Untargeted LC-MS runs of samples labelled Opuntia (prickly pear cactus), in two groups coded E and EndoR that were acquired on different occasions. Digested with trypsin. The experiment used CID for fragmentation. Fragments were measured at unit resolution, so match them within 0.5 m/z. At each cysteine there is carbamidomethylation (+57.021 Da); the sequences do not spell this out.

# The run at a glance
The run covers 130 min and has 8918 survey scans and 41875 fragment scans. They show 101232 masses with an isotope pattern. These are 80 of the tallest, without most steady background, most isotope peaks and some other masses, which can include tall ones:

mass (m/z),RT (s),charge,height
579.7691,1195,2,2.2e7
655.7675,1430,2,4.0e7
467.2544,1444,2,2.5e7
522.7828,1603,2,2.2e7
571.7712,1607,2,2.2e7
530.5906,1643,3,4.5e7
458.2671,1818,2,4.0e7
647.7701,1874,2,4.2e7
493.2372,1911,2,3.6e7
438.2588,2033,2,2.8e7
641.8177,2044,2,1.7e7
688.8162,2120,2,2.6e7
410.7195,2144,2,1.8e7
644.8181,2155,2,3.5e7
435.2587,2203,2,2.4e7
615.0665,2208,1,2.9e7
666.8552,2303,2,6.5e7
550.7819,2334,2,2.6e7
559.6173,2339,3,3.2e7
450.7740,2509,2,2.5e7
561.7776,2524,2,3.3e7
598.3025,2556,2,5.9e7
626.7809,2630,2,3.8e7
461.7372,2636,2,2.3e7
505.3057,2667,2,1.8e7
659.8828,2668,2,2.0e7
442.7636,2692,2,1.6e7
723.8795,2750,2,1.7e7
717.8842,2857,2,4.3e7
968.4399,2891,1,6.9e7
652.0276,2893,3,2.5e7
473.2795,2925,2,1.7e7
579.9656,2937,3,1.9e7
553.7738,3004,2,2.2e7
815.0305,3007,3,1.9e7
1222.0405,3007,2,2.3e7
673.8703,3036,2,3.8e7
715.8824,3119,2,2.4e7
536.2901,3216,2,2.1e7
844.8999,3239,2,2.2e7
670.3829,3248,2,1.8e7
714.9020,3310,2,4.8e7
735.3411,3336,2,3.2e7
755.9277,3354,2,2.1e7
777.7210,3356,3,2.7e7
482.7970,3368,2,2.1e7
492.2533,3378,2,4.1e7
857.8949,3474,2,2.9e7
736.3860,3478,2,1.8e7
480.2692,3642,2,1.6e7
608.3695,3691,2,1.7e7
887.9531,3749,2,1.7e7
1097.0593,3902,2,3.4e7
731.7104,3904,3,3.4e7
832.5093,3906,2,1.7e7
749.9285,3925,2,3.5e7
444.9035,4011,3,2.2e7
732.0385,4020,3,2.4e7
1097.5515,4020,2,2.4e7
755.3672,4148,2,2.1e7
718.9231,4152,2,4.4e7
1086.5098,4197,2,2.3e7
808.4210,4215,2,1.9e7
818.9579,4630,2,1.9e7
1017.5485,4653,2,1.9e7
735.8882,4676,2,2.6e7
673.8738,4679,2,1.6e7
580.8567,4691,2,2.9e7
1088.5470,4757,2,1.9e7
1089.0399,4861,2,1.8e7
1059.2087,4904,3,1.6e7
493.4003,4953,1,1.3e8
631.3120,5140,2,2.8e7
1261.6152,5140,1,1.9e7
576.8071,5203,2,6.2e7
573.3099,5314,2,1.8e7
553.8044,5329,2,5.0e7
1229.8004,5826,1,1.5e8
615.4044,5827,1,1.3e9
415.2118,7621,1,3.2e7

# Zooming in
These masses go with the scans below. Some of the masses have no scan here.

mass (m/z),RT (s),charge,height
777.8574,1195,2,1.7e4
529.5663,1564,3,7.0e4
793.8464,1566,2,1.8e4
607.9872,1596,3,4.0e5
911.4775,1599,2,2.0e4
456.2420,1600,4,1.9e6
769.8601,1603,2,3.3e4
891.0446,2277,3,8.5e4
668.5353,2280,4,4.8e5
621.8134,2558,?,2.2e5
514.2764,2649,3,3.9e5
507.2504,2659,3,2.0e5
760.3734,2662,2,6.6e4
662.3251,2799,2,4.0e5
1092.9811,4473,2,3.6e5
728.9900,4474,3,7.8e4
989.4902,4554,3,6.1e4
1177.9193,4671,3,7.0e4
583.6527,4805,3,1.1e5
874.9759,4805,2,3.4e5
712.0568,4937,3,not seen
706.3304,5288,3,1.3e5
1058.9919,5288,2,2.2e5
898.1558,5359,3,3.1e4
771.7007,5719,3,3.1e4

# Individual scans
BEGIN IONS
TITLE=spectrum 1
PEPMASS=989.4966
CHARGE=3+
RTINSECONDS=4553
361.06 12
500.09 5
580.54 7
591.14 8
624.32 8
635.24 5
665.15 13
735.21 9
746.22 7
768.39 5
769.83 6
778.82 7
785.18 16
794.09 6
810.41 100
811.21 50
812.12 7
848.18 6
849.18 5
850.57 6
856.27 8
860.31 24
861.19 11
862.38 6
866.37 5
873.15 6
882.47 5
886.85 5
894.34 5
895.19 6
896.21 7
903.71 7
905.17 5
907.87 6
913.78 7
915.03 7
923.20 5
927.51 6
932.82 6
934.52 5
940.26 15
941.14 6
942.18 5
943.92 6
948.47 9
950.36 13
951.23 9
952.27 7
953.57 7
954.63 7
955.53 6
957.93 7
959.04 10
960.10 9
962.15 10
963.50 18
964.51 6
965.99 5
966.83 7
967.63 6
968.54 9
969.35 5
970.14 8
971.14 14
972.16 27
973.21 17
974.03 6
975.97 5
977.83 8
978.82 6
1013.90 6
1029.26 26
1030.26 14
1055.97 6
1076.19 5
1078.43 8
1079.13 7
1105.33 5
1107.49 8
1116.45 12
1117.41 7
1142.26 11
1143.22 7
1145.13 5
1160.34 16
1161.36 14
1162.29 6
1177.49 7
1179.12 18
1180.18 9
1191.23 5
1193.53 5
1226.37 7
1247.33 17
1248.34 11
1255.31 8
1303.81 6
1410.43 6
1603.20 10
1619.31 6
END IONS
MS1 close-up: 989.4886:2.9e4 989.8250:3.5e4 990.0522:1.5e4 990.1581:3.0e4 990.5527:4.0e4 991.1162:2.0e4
Annotation:
y3 361.06
y12^2 624.32
y7 735.21
b16^2 860.31
b9-NH3 923.20
b9 940.26
b9 13C 941.14
y18^2 963.50
y19^2 1013.90
y20^2 1078.43
b21-H2O^2 1107.49
b21^2 1116.45
b11 1142.26
b11 13C 1143.22
y11 1160.34
y11 13C 1161.36
b12-NH3 1226.37
Candidate: APNGDAWVETTTGQQYSPSQIGAFVLTK
Probability correct: 0.90
Alternative assignments: -

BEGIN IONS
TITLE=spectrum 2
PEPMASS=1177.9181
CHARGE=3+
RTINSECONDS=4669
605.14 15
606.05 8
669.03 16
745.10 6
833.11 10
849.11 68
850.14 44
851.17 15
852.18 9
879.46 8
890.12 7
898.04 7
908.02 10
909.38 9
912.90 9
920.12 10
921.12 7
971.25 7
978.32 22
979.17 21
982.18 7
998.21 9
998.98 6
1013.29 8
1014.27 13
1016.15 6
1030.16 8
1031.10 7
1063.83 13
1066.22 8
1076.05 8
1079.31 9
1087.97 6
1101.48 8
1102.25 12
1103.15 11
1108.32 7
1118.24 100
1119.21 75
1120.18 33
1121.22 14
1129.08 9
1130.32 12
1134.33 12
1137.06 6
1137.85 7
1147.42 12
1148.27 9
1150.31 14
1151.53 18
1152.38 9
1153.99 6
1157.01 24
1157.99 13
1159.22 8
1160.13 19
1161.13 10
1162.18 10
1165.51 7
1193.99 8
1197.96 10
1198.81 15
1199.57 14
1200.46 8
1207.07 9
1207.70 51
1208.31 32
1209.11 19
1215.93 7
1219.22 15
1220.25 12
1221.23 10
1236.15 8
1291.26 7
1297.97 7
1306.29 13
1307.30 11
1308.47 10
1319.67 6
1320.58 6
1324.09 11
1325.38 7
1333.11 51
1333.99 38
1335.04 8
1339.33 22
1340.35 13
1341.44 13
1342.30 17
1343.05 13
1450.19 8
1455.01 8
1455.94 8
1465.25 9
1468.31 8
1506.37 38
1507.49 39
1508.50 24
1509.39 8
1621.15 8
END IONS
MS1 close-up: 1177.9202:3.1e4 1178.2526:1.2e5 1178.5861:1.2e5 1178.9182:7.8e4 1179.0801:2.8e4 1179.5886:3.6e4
Annotation:
y5 605.14
y5 13C 606.05
b7 669.03
y7 849.11
y7 13C 850.14
y8 920.12
y8 13C 921.12
b10 978.32
y19^2 or b20^2 1013.29
b21^2 or y30^3 1063.83
b11 1079.31
y10 1118.24
y10 13C 1119.21
b23^2 1157.01
b24^2 1207.70
y11 1219.22
y11 13C 1220.25
b27-H2O^2 1333.11
b29-H2O^2 1455.01
y14 1506.37
y14 13C 1507.49
Candidate: (ac)-SAAAAVRPLVTVQTVDSDMATDATPTAPFPDVM(ox)K
Probability correct: 0.90
Alternative assignments: -

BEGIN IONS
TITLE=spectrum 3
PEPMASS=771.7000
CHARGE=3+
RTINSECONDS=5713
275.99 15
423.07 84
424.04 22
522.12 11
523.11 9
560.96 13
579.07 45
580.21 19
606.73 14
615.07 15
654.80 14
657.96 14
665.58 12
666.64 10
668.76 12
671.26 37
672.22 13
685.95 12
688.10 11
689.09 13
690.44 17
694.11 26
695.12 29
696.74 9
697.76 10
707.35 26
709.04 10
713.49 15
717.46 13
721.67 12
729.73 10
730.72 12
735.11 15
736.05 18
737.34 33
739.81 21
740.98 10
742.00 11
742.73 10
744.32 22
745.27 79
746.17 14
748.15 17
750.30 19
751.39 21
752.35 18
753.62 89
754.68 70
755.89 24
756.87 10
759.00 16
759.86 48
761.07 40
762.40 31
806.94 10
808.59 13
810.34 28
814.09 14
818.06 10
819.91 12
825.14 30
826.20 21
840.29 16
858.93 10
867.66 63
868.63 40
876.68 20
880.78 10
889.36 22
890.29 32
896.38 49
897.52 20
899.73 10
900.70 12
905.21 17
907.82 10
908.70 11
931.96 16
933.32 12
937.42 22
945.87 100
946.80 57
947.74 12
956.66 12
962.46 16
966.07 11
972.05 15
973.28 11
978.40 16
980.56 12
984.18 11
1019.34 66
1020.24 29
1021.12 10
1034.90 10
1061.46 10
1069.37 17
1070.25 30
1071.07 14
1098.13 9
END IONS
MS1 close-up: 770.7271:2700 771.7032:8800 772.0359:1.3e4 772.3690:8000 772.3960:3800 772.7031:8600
Annotation:
y2 275.99
y3 423.07
y3 13C 424.04
y4 522.12
y5 579.07
y5 13C 580.21
b11^2 606.73
b12^2 671.26
y6 694.11
b13^2 745.27
y13^2 750.30
b14^2 810.34
b7 814.09
y7 825.14
b15^2 867.66
b16^2 896.38
y16^2 or b17^2 945.87
b9 984.18
b18^2 1019.34
b19^2 1070.25
Candidate: LDGHEYVAVIDEFMDGVFTR
Probability correct: 0.99
Alternative assignments: -

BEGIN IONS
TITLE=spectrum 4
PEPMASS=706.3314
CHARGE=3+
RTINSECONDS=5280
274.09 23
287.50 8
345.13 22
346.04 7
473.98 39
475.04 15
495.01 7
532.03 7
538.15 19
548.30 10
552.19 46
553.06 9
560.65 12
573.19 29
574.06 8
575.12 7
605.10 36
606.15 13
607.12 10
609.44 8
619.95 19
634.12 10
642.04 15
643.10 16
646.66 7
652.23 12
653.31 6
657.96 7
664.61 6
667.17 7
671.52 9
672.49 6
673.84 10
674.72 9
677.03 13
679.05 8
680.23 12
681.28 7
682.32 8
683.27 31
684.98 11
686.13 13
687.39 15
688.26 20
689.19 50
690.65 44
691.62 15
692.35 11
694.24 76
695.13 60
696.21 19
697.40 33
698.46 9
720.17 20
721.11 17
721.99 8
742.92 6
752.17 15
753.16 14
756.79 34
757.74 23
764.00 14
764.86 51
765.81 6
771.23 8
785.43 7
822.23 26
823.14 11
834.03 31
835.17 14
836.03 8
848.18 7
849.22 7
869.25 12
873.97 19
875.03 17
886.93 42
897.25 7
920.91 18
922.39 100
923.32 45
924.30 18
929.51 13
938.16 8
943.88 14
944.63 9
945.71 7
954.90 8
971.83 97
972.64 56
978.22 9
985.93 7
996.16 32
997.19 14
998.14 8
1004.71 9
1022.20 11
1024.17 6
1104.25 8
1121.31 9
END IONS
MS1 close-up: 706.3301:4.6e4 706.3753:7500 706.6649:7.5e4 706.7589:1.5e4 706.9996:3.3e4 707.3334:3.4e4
Annotation:
y2 274.09
y3 345.13
y4 473.98
y4 13C 475.04
y9^2 548.30
b10-H2O^2 552.19
y5 605.10
y5 13C 606.15
y11^2 642.04
b12^2 683.27
y6 752.17
b13^2 756.79
b14^2 822.23
b7 834.03
b7 13C 835.17
b15^2 886.93
b16^2 922.39
b17^2 971.83
y8-H2O 978.22
y8 996.16
y8 13C 997.19
b9 1022.20
b10 1121.31
Candidate: LEGEEYLSTVDEFMEAVR
Probability correct: 0.99
Alternative assignments: -

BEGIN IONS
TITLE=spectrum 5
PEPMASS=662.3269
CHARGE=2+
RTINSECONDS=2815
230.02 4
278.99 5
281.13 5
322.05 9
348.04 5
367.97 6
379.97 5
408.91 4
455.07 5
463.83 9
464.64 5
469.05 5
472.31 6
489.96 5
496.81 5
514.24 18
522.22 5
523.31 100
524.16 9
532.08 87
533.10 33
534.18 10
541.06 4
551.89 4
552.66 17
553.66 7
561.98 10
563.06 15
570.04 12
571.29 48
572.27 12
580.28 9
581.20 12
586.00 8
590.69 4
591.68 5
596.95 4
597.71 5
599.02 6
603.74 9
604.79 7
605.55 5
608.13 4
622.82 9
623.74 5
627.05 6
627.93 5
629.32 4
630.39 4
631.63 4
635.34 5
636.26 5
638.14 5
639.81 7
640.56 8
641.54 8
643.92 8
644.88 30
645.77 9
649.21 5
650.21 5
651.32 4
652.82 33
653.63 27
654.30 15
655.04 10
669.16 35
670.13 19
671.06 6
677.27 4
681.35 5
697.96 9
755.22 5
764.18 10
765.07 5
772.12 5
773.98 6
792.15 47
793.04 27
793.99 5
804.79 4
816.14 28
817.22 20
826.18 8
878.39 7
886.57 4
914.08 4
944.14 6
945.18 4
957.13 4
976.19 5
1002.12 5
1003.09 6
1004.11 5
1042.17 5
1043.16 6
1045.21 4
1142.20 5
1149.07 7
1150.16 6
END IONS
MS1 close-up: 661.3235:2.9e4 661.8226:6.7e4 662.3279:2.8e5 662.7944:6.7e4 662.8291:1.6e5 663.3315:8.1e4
Annotation:
b2 278.99
y2 322.05
b3 379.97
b4-H2O 489.96
y8-H2O^2 or y4-H2O 514.24
y8^2 523.31
y4 532.08
y4 13C 533.10
a5 627.05
b5-NH3 638.14
b5 655.04
y5 669.16
y5 13C 670.13
a6 764.18
b6 792.15
b6 13C 793.04
y6 816.14
Candidate: YDTQFHPLFR
Probability correct: 0.99
Alternative assignments: -

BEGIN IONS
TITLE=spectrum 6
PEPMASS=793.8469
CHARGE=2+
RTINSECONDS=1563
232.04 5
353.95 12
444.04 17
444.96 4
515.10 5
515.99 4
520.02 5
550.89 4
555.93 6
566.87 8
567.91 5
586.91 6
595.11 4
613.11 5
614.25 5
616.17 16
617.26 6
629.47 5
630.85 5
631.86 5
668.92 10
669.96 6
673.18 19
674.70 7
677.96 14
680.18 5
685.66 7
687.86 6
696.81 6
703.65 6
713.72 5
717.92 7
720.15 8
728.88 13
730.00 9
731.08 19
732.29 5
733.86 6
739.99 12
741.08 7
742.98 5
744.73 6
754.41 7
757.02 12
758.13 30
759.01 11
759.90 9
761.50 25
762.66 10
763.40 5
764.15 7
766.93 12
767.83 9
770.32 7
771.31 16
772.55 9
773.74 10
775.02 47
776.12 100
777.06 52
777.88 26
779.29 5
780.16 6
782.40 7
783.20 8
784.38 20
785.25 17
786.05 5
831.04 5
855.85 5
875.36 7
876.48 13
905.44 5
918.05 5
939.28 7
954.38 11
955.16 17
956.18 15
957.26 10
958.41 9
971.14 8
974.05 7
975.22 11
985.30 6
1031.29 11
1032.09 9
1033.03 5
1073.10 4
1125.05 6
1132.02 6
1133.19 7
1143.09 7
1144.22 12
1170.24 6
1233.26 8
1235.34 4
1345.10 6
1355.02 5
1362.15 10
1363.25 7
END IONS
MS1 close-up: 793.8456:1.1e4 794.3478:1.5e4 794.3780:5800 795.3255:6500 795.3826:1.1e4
Annotation:
y2 232.04
b3 353.95
y4 444.04
y4 13C 444.96
y5 515.10
y11^2 566.87
b6-H2O 595.11
b6 613.11
y6 616.17
y7 731.08
b9 971.14
y10 1031.29
y12 1233.26
Candidate: SHETTGGWDTAPDGR
Probability correct: 0.99
Alternative assignments: -

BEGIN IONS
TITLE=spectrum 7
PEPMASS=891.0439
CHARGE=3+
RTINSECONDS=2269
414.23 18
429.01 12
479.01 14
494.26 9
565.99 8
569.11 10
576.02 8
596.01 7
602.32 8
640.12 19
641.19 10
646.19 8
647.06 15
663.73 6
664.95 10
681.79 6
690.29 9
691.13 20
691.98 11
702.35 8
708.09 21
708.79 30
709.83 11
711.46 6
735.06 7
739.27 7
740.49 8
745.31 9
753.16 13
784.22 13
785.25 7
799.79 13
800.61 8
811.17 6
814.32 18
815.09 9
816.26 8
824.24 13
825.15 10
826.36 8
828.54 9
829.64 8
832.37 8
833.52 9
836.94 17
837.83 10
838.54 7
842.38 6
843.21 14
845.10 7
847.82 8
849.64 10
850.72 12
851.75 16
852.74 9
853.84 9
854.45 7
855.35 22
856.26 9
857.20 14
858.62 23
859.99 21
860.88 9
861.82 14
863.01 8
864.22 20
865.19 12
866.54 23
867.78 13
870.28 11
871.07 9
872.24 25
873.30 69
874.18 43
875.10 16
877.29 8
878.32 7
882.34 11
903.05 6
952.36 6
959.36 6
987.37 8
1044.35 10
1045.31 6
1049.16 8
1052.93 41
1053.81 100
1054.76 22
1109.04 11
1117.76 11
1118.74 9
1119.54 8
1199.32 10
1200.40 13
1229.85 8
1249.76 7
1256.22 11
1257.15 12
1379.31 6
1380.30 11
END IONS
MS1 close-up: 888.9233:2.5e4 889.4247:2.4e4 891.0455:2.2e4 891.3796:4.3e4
Annotation:
y4 569.11
y5 640.12
y5 13C 641.19
b13^2 735.06
y14^2 814.32
y7 824.24
b15^2 or y21^3 843.21
y8 987.37
b9 1044.35
b9 13C 1045.31
y18^2 1053.81
Candidate: SGEYEPEDHPDPDTDYALAQEHR
Probability correct: 0.99
Alternative assignments: -

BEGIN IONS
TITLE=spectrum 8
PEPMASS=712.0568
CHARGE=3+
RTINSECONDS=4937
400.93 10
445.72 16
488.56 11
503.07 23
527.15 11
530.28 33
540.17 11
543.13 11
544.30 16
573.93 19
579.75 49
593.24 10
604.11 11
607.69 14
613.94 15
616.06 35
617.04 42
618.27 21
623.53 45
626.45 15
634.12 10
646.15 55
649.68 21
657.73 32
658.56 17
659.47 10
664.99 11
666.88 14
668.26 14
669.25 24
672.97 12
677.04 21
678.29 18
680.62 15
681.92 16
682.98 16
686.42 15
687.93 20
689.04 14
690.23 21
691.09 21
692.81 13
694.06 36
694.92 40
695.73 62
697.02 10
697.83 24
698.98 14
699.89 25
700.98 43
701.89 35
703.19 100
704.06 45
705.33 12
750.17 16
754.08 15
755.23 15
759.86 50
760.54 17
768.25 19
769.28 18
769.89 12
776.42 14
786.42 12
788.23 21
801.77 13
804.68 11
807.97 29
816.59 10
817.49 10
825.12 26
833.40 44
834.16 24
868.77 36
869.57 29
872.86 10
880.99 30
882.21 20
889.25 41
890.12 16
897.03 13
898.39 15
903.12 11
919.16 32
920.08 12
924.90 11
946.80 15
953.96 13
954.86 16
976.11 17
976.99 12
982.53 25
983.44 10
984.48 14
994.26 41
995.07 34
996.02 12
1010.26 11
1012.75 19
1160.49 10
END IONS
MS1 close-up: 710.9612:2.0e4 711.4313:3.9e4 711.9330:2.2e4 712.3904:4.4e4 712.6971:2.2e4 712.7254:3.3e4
Annotation:
y4 503.07
b10^2 530.28
b11^2 579.75
y5 616.06
b12^2 623.53
y6 703.19
y6 13C 704.06
b14^2 759.86
y14^2 833.40
b16^2 880.99
y7 889.25
y7 13C 890.12
y16^2 953.96
y17^2 982.53
b18^2 994.26
Candidate: AVGIEHIPELVSWSIENIK
Probability correct: 0.99
Alternative assignments: -

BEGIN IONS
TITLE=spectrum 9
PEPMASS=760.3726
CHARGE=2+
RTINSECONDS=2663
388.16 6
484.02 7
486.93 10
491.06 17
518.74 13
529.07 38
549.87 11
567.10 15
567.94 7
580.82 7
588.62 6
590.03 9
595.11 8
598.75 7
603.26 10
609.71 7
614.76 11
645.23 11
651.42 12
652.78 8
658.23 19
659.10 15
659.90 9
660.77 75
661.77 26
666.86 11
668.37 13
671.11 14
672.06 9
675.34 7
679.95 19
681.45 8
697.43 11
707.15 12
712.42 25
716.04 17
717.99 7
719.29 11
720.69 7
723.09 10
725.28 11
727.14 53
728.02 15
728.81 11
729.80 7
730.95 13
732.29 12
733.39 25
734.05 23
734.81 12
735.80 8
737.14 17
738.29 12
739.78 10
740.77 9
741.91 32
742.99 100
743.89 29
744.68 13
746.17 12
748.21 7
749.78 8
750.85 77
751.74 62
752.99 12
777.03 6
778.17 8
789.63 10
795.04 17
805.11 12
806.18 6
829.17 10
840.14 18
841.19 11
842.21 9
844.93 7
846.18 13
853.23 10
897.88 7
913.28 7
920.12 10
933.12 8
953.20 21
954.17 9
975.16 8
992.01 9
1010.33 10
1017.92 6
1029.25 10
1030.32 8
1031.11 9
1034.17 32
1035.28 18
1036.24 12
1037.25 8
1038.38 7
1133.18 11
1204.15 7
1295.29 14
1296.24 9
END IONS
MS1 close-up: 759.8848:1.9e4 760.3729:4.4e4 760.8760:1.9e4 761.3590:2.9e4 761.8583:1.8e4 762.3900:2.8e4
Annotation:
y5 491.06
b5-NH3 549.87
b5 567.10
b5 13C 567.94
y6 590.03
b6 679.95
y7 752.99
y8 840.14
y8 13C 841.19
b8-NH3 913.28
y9 953.20
y9 13C 954.17
b9 1029.25
b9 13C 1030.32
y12 1295.29
y12 13C 1296.24
Candidate: SHDNLLSYVGGETK
Probability correct: 0.90
Alternative assignments: -

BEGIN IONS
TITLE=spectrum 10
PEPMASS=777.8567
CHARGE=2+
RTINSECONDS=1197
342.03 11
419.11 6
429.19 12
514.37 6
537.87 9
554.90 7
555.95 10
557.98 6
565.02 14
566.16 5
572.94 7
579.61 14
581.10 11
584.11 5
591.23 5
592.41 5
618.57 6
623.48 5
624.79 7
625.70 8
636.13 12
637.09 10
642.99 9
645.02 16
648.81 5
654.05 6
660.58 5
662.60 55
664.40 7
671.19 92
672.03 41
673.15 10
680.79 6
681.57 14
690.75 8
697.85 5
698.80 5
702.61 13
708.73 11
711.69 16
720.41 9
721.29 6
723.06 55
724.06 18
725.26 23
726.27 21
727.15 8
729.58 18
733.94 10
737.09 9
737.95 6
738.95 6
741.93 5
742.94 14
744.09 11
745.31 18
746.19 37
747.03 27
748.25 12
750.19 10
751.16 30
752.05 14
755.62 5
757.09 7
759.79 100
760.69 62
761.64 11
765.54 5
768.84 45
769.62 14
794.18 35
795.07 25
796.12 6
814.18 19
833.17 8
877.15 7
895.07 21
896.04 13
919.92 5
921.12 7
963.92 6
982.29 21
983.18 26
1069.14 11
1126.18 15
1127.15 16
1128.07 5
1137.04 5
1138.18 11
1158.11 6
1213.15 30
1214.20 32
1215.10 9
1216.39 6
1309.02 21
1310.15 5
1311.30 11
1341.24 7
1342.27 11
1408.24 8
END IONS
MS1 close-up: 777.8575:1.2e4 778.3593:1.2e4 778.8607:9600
Annotation:
b3 342.03
b4 429.19
b6-NH3 555.95
y5 565.02
y5 13C 566.16
b6 572.94
y6 636.13
b7-NH3 642.99
y14^2 671.19
y7 723.06
y7 13C 724.06
prec-H2O^2 768.84
y8 794.18
b9-H2O 814.18
y9-H2O 877.15
y9 895.07
y9 13C 896.04
y10 982.29
y11 1069.14
y12 1126.18
y13 1213.15
y14 1341.24
b15 1408.24
Candidate: NVQSGSSTASAM(ox)GDVK
Probability correct: 0.99
Alternative assignments: -

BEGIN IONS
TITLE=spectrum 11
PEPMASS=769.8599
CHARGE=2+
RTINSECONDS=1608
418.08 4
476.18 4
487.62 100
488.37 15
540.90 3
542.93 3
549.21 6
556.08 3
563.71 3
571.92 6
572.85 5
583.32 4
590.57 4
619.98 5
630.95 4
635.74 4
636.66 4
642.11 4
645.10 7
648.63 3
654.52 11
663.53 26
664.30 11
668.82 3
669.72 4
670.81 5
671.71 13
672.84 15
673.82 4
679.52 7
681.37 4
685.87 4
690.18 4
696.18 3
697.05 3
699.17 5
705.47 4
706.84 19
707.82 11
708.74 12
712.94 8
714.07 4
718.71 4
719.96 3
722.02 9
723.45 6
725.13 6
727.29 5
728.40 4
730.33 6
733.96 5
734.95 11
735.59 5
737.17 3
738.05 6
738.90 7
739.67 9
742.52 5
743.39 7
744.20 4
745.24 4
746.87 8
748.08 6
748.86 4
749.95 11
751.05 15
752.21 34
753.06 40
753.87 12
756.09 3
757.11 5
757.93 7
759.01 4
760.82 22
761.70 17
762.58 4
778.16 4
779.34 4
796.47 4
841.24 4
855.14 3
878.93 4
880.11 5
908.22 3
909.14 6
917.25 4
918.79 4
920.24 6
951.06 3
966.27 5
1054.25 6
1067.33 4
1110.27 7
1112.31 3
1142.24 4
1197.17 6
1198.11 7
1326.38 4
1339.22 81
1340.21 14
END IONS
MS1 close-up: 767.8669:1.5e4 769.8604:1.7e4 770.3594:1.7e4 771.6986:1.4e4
Annotation:
y4 418.08
y5 549.21
y14-H2O^2 654.52
y14^2 663.53
y15^2 712.94
b8-H2O 743.39
prec-H2O^2 760.82
Candidate: NVQSGSSTASAMGDVK
Probability correct: 0.90
Alternative assignments: -

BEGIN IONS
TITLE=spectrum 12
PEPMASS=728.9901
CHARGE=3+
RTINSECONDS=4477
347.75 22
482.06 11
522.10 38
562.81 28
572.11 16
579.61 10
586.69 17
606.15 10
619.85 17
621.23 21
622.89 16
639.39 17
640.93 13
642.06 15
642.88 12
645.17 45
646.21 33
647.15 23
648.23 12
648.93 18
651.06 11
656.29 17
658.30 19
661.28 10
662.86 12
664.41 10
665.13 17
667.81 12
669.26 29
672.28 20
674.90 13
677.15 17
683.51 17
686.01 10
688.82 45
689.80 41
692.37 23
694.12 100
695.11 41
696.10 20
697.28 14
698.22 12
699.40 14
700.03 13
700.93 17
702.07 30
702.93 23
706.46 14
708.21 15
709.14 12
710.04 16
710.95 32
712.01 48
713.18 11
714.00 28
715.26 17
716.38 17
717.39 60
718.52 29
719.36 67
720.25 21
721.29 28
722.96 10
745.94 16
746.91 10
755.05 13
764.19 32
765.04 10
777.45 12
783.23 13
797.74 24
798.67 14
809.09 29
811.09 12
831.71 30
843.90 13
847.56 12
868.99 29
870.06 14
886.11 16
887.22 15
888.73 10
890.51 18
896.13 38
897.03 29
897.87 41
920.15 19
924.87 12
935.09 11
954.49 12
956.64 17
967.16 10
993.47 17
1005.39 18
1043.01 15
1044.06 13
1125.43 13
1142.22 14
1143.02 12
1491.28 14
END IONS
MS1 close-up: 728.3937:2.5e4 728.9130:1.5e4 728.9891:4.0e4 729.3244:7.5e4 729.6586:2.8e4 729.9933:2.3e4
Annotation:
y3 482.06
y8^2 522.10
b11^2 645.17
b12^2 688.82
y5 694.12
y5 13C 695.11
y6 809.09
y7 896.13
b10 1142.22
b10 13C 1143.02
Candidate: TPEVVVDESWFSDPDFCR
Probability correct: 0.99
Alternative assignments: -

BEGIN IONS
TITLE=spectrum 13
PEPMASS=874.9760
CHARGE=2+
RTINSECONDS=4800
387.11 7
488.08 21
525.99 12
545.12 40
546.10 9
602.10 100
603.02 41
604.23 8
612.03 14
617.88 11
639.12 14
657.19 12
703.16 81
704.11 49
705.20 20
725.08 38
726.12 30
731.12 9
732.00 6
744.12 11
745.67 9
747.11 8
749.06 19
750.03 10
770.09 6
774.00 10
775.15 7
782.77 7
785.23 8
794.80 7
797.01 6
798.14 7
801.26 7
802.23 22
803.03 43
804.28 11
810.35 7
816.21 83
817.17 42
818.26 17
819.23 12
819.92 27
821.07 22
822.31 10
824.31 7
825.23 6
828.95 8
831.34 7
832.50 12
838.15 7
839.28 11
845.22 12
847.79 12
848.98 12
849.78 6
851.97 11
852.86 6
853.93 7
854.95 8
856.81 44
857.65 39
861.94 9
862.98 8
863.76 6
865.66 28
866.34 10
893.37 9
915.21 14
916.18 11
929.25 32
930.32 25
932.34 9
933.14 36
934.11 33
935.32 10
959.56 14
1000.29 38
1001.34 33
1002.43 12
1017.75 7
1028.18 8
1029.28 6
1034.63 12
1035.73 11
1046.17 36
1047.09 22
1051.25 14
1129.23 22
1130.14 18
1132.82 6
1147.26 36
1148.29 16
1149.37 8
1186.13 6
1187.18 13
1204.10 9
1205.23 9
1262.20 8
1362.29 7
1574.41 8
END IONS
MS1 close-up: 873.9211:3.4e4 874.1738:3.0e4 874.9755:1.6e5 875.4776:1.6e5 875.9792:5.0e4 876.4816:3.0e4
Annotation:
y3 387.11
y4 488.08
y5 545.12
y5 13C 546.10
y6 602.10
y6 13C 603.02
b5-H2O 617.88
y7 703.16
y7 13C 704.11
b6-H2O 731.12
b6 749.06
b6 13C 750.03
y8-H2O 798.14
y15-H2O^2 801.26
y15^2 810.35
y8 816.21
y8 13C 817.17
prec-H2O^2 865.66
b8-H2O 915.21
y9 929.25
b8 933.14
y10 1000.29
b9-H2O 1028.18
b9-H2O 13C 1029.28
b9 1046.17
b9 13C 1047.09
b10-H2O 1129.23
b10-H2O 13C 1130.14
b10 1147.26
b10 13C 1148.29
b13 1362.29
b15 1574.41
Candidate: EYLDDIAILTGGTVIR
Probability correct: 0.99
Alternative assignments: -

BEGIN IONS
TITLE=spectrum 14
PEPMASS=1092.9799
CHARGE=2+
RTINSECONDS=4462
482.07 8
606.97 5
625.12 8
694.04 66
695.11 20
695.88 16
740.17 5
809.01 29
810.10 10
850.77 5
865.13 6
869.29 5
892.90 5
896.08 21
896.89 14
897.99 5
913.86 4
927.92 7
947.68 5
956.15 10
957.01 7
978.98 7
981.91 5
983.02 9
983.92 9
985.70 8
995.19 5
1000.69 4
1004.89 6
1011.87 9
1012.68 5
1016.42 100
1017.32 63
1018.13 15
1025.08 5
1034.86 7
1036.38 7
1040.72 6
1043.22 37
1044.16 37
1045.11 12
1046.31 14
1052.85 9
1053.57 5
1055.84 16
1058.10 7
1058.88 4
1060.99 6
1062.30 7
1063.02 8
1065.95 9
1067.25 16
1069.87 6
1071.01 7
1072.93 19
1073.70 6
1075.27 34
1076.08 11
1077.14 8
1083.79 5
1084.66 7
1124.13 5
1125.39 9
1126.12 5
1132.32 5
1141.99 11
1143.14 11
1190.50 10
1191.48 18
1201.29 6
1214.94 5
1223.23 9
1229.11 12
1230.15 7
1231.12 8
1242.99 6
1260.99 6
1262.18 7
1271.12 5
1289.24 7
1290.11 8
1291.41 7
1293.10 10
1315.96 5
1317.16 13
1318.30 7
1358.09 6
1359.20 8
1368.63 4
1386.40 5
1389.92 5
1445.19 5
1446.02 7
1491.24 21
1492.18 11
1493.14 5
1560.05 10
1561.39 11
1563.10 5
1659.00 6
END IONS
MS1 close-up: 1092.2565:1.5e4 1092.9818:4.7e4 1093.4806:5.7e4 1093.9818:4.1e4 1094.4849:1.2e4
The same neutral mass as scan 12, at another charge and at about the same time. Recurring here: that scan's y3, y5, y6 and y7.
Annotation:
y3 482.07
b6-H2O 606.97
b6 625.12
y5 694.04
y5 13C 695.11
b7 740.17
y6 809.01
y6 13C 810.10
b8 869.29
y7 896.08
y7 13C 896.89
b9 956.15
b9 13C 957.01
y8-H2O 1025.08
y8 1043.22
b10-H2O 1124.13
y9 1229.11
y9 13C 1230.15
b11 1289.24
y11 1445.19
b13 1491.24
b13 13C 1492.18
Candidate: TPEVVVDESWFSDPDFCR
Probability correct: 0.99
Alternative assignments: -

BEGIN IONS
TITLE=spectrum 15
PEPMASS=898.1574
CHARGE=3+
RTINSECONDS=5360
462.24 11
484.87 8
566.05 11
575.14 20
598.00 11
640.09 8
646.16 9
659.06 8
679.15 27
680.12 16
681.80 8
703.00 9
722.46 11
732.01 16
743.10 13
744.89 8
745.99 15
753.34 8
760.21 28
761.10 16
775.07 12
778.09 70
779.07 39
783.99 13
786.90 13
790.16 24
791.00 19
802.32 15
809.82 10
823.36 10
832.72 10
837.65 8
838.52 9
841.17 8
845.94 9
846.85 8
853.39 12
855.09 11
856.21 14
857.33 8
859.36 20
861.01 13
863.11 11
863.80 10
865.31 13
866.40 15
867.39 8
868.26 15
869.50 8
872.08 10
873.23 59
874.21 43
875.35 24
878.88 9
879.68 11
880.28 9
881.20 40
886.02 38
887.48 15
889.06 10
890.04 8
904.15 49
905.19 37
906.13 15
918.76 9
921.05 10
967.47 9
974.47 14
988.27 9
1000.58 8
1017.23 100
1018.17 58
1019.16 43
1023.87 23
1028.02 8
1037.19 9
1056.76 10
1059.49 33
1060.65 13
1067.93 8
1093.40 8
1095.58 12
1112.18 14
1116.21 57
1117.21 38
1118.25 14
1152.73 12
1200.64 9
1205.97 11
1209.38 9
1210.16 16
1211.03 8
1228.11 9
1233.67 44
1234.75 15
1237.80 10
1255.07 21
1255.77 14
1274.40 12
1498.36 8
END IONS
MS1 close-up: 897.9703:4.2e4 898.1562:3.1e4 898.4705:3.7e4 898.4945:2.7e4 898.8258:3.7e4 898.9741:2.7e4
Annotation:
y3 462.24
y4 575.14
b10^2 598.00
y5 646.16
b7 or b14^2 853.39
b8 967.47
b16^2 974.47
y17^2 1017.23
b18^2 1059.49
y18^2 1095.58
b19^2 1116.21
b20^2 1209.38
y20^2 1233.67
Candidate: ILYIRPPNNIYSFNELVALWEK
Probability correct: 0.98
Alternative assignments: -

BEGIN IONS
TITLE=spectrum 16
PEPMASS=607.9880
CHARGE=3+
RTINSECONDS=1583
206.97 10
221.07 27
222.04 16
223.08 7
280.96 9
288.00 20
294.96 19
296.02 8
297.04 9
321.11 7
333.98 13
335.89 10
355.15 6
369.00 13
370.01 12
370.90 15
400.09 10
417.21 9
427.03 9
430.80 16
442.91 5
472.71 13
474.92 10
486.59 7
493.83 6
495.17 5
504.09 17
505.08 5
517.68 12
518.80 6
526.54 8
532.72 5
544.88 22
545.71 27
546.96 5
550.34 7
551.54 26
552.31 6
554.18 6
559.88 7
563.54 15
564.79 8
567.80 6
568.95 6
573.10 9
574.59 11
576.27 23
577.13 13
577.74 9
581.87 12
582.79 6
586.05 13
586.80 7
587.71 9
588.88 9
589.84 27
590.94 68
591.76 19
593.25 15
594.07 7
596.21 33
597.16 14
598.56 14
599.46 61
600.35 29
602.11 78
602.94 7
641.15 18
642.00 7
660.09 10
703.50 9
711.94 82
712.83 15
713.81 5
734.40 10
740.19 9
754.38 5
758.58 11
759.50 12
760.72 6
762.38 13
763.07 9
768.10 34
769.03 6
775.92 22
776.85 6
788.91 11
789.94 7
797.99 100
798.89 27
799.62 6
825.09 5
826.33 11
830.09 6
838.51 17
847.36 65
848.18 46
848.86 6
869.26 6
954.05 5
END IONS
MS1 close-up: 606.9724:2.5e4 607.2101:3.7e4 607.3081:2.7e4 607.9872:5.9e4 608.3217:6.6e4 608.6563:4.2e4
Annotation:
y2 288.00
b4 or y3-NH3 400.09
y3 417.21
y4 504.09
y4 13C 505.08
b11^2 590.94
y10^2 598.56
prec-H2O^3 602.11
y5 641.15
y5 13C 642.00
y12^2 711.94
y6 740.19
b7 754.38
y13^2 762.38
b14^2 768.10
y14^2 797.99
y15^2 847.36
y7 869.26
Candidate: KVATPEQAQEVHSELR
Probability correct: 0.99
Alternative assignments: -

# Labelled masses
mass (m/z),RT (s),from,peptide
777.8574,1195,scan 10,NVQSGSSTASAM(ox)GDVK
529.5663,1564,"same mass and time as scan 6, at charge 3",SHETTGGWDTAPDGR
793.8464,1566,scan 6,SHETTGGWDTAPDGR
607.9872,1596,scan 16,KVATPEQAQEVHSELR
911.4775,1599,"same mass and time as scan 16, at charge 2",KVATPEQAQEVHSELR
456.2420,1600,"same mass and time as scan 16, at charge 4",KVATPEQAQEVHSELR
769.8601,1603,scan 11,NVQSGSSTASAMGDVK
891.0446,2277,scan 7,SGEYEPEDHPDPDTDYALAQEHR
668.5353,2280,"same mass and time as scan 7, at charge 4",SGEYEPEDHPDPDTDYALAQEHR
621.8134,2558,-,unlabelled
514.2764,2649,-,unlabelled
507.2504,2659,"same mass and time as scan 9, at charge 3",SHDNLLSYVGGETK
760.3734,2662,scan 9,SHDNLLSYVGGETK
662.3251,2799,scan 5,YDTQFHPLFR
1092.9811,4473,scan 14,TPEVVVDESWFSDPDFCR
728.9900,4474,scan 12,TPEVVVDESWFSDPDFCR
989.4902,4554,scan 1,APNGDAWVETTTGQQYSPSQIGAFVLTK
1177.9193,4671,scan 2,(ac)-SAAAAVRPLVTVQTVDSDMATDATPTAPFPDVM(ox)K
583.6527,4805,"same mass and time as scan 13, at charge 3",EYLDDIAILTGGTVIR
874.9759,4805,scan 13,EYLDDIAILTGGTVIR
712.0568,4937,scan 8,AVGIEHIPELVSWSIENIK
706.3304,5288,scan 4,LEGEEYLSTVDEFMEAVR
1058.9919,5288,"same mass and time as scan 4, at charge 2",LEGEEYLSTVDEFMEAVR
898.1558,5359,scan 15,ILYIRPPNNIYSFNELVALWEK
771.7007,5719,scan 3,LDGHEYVAVIDEFMDGVFTR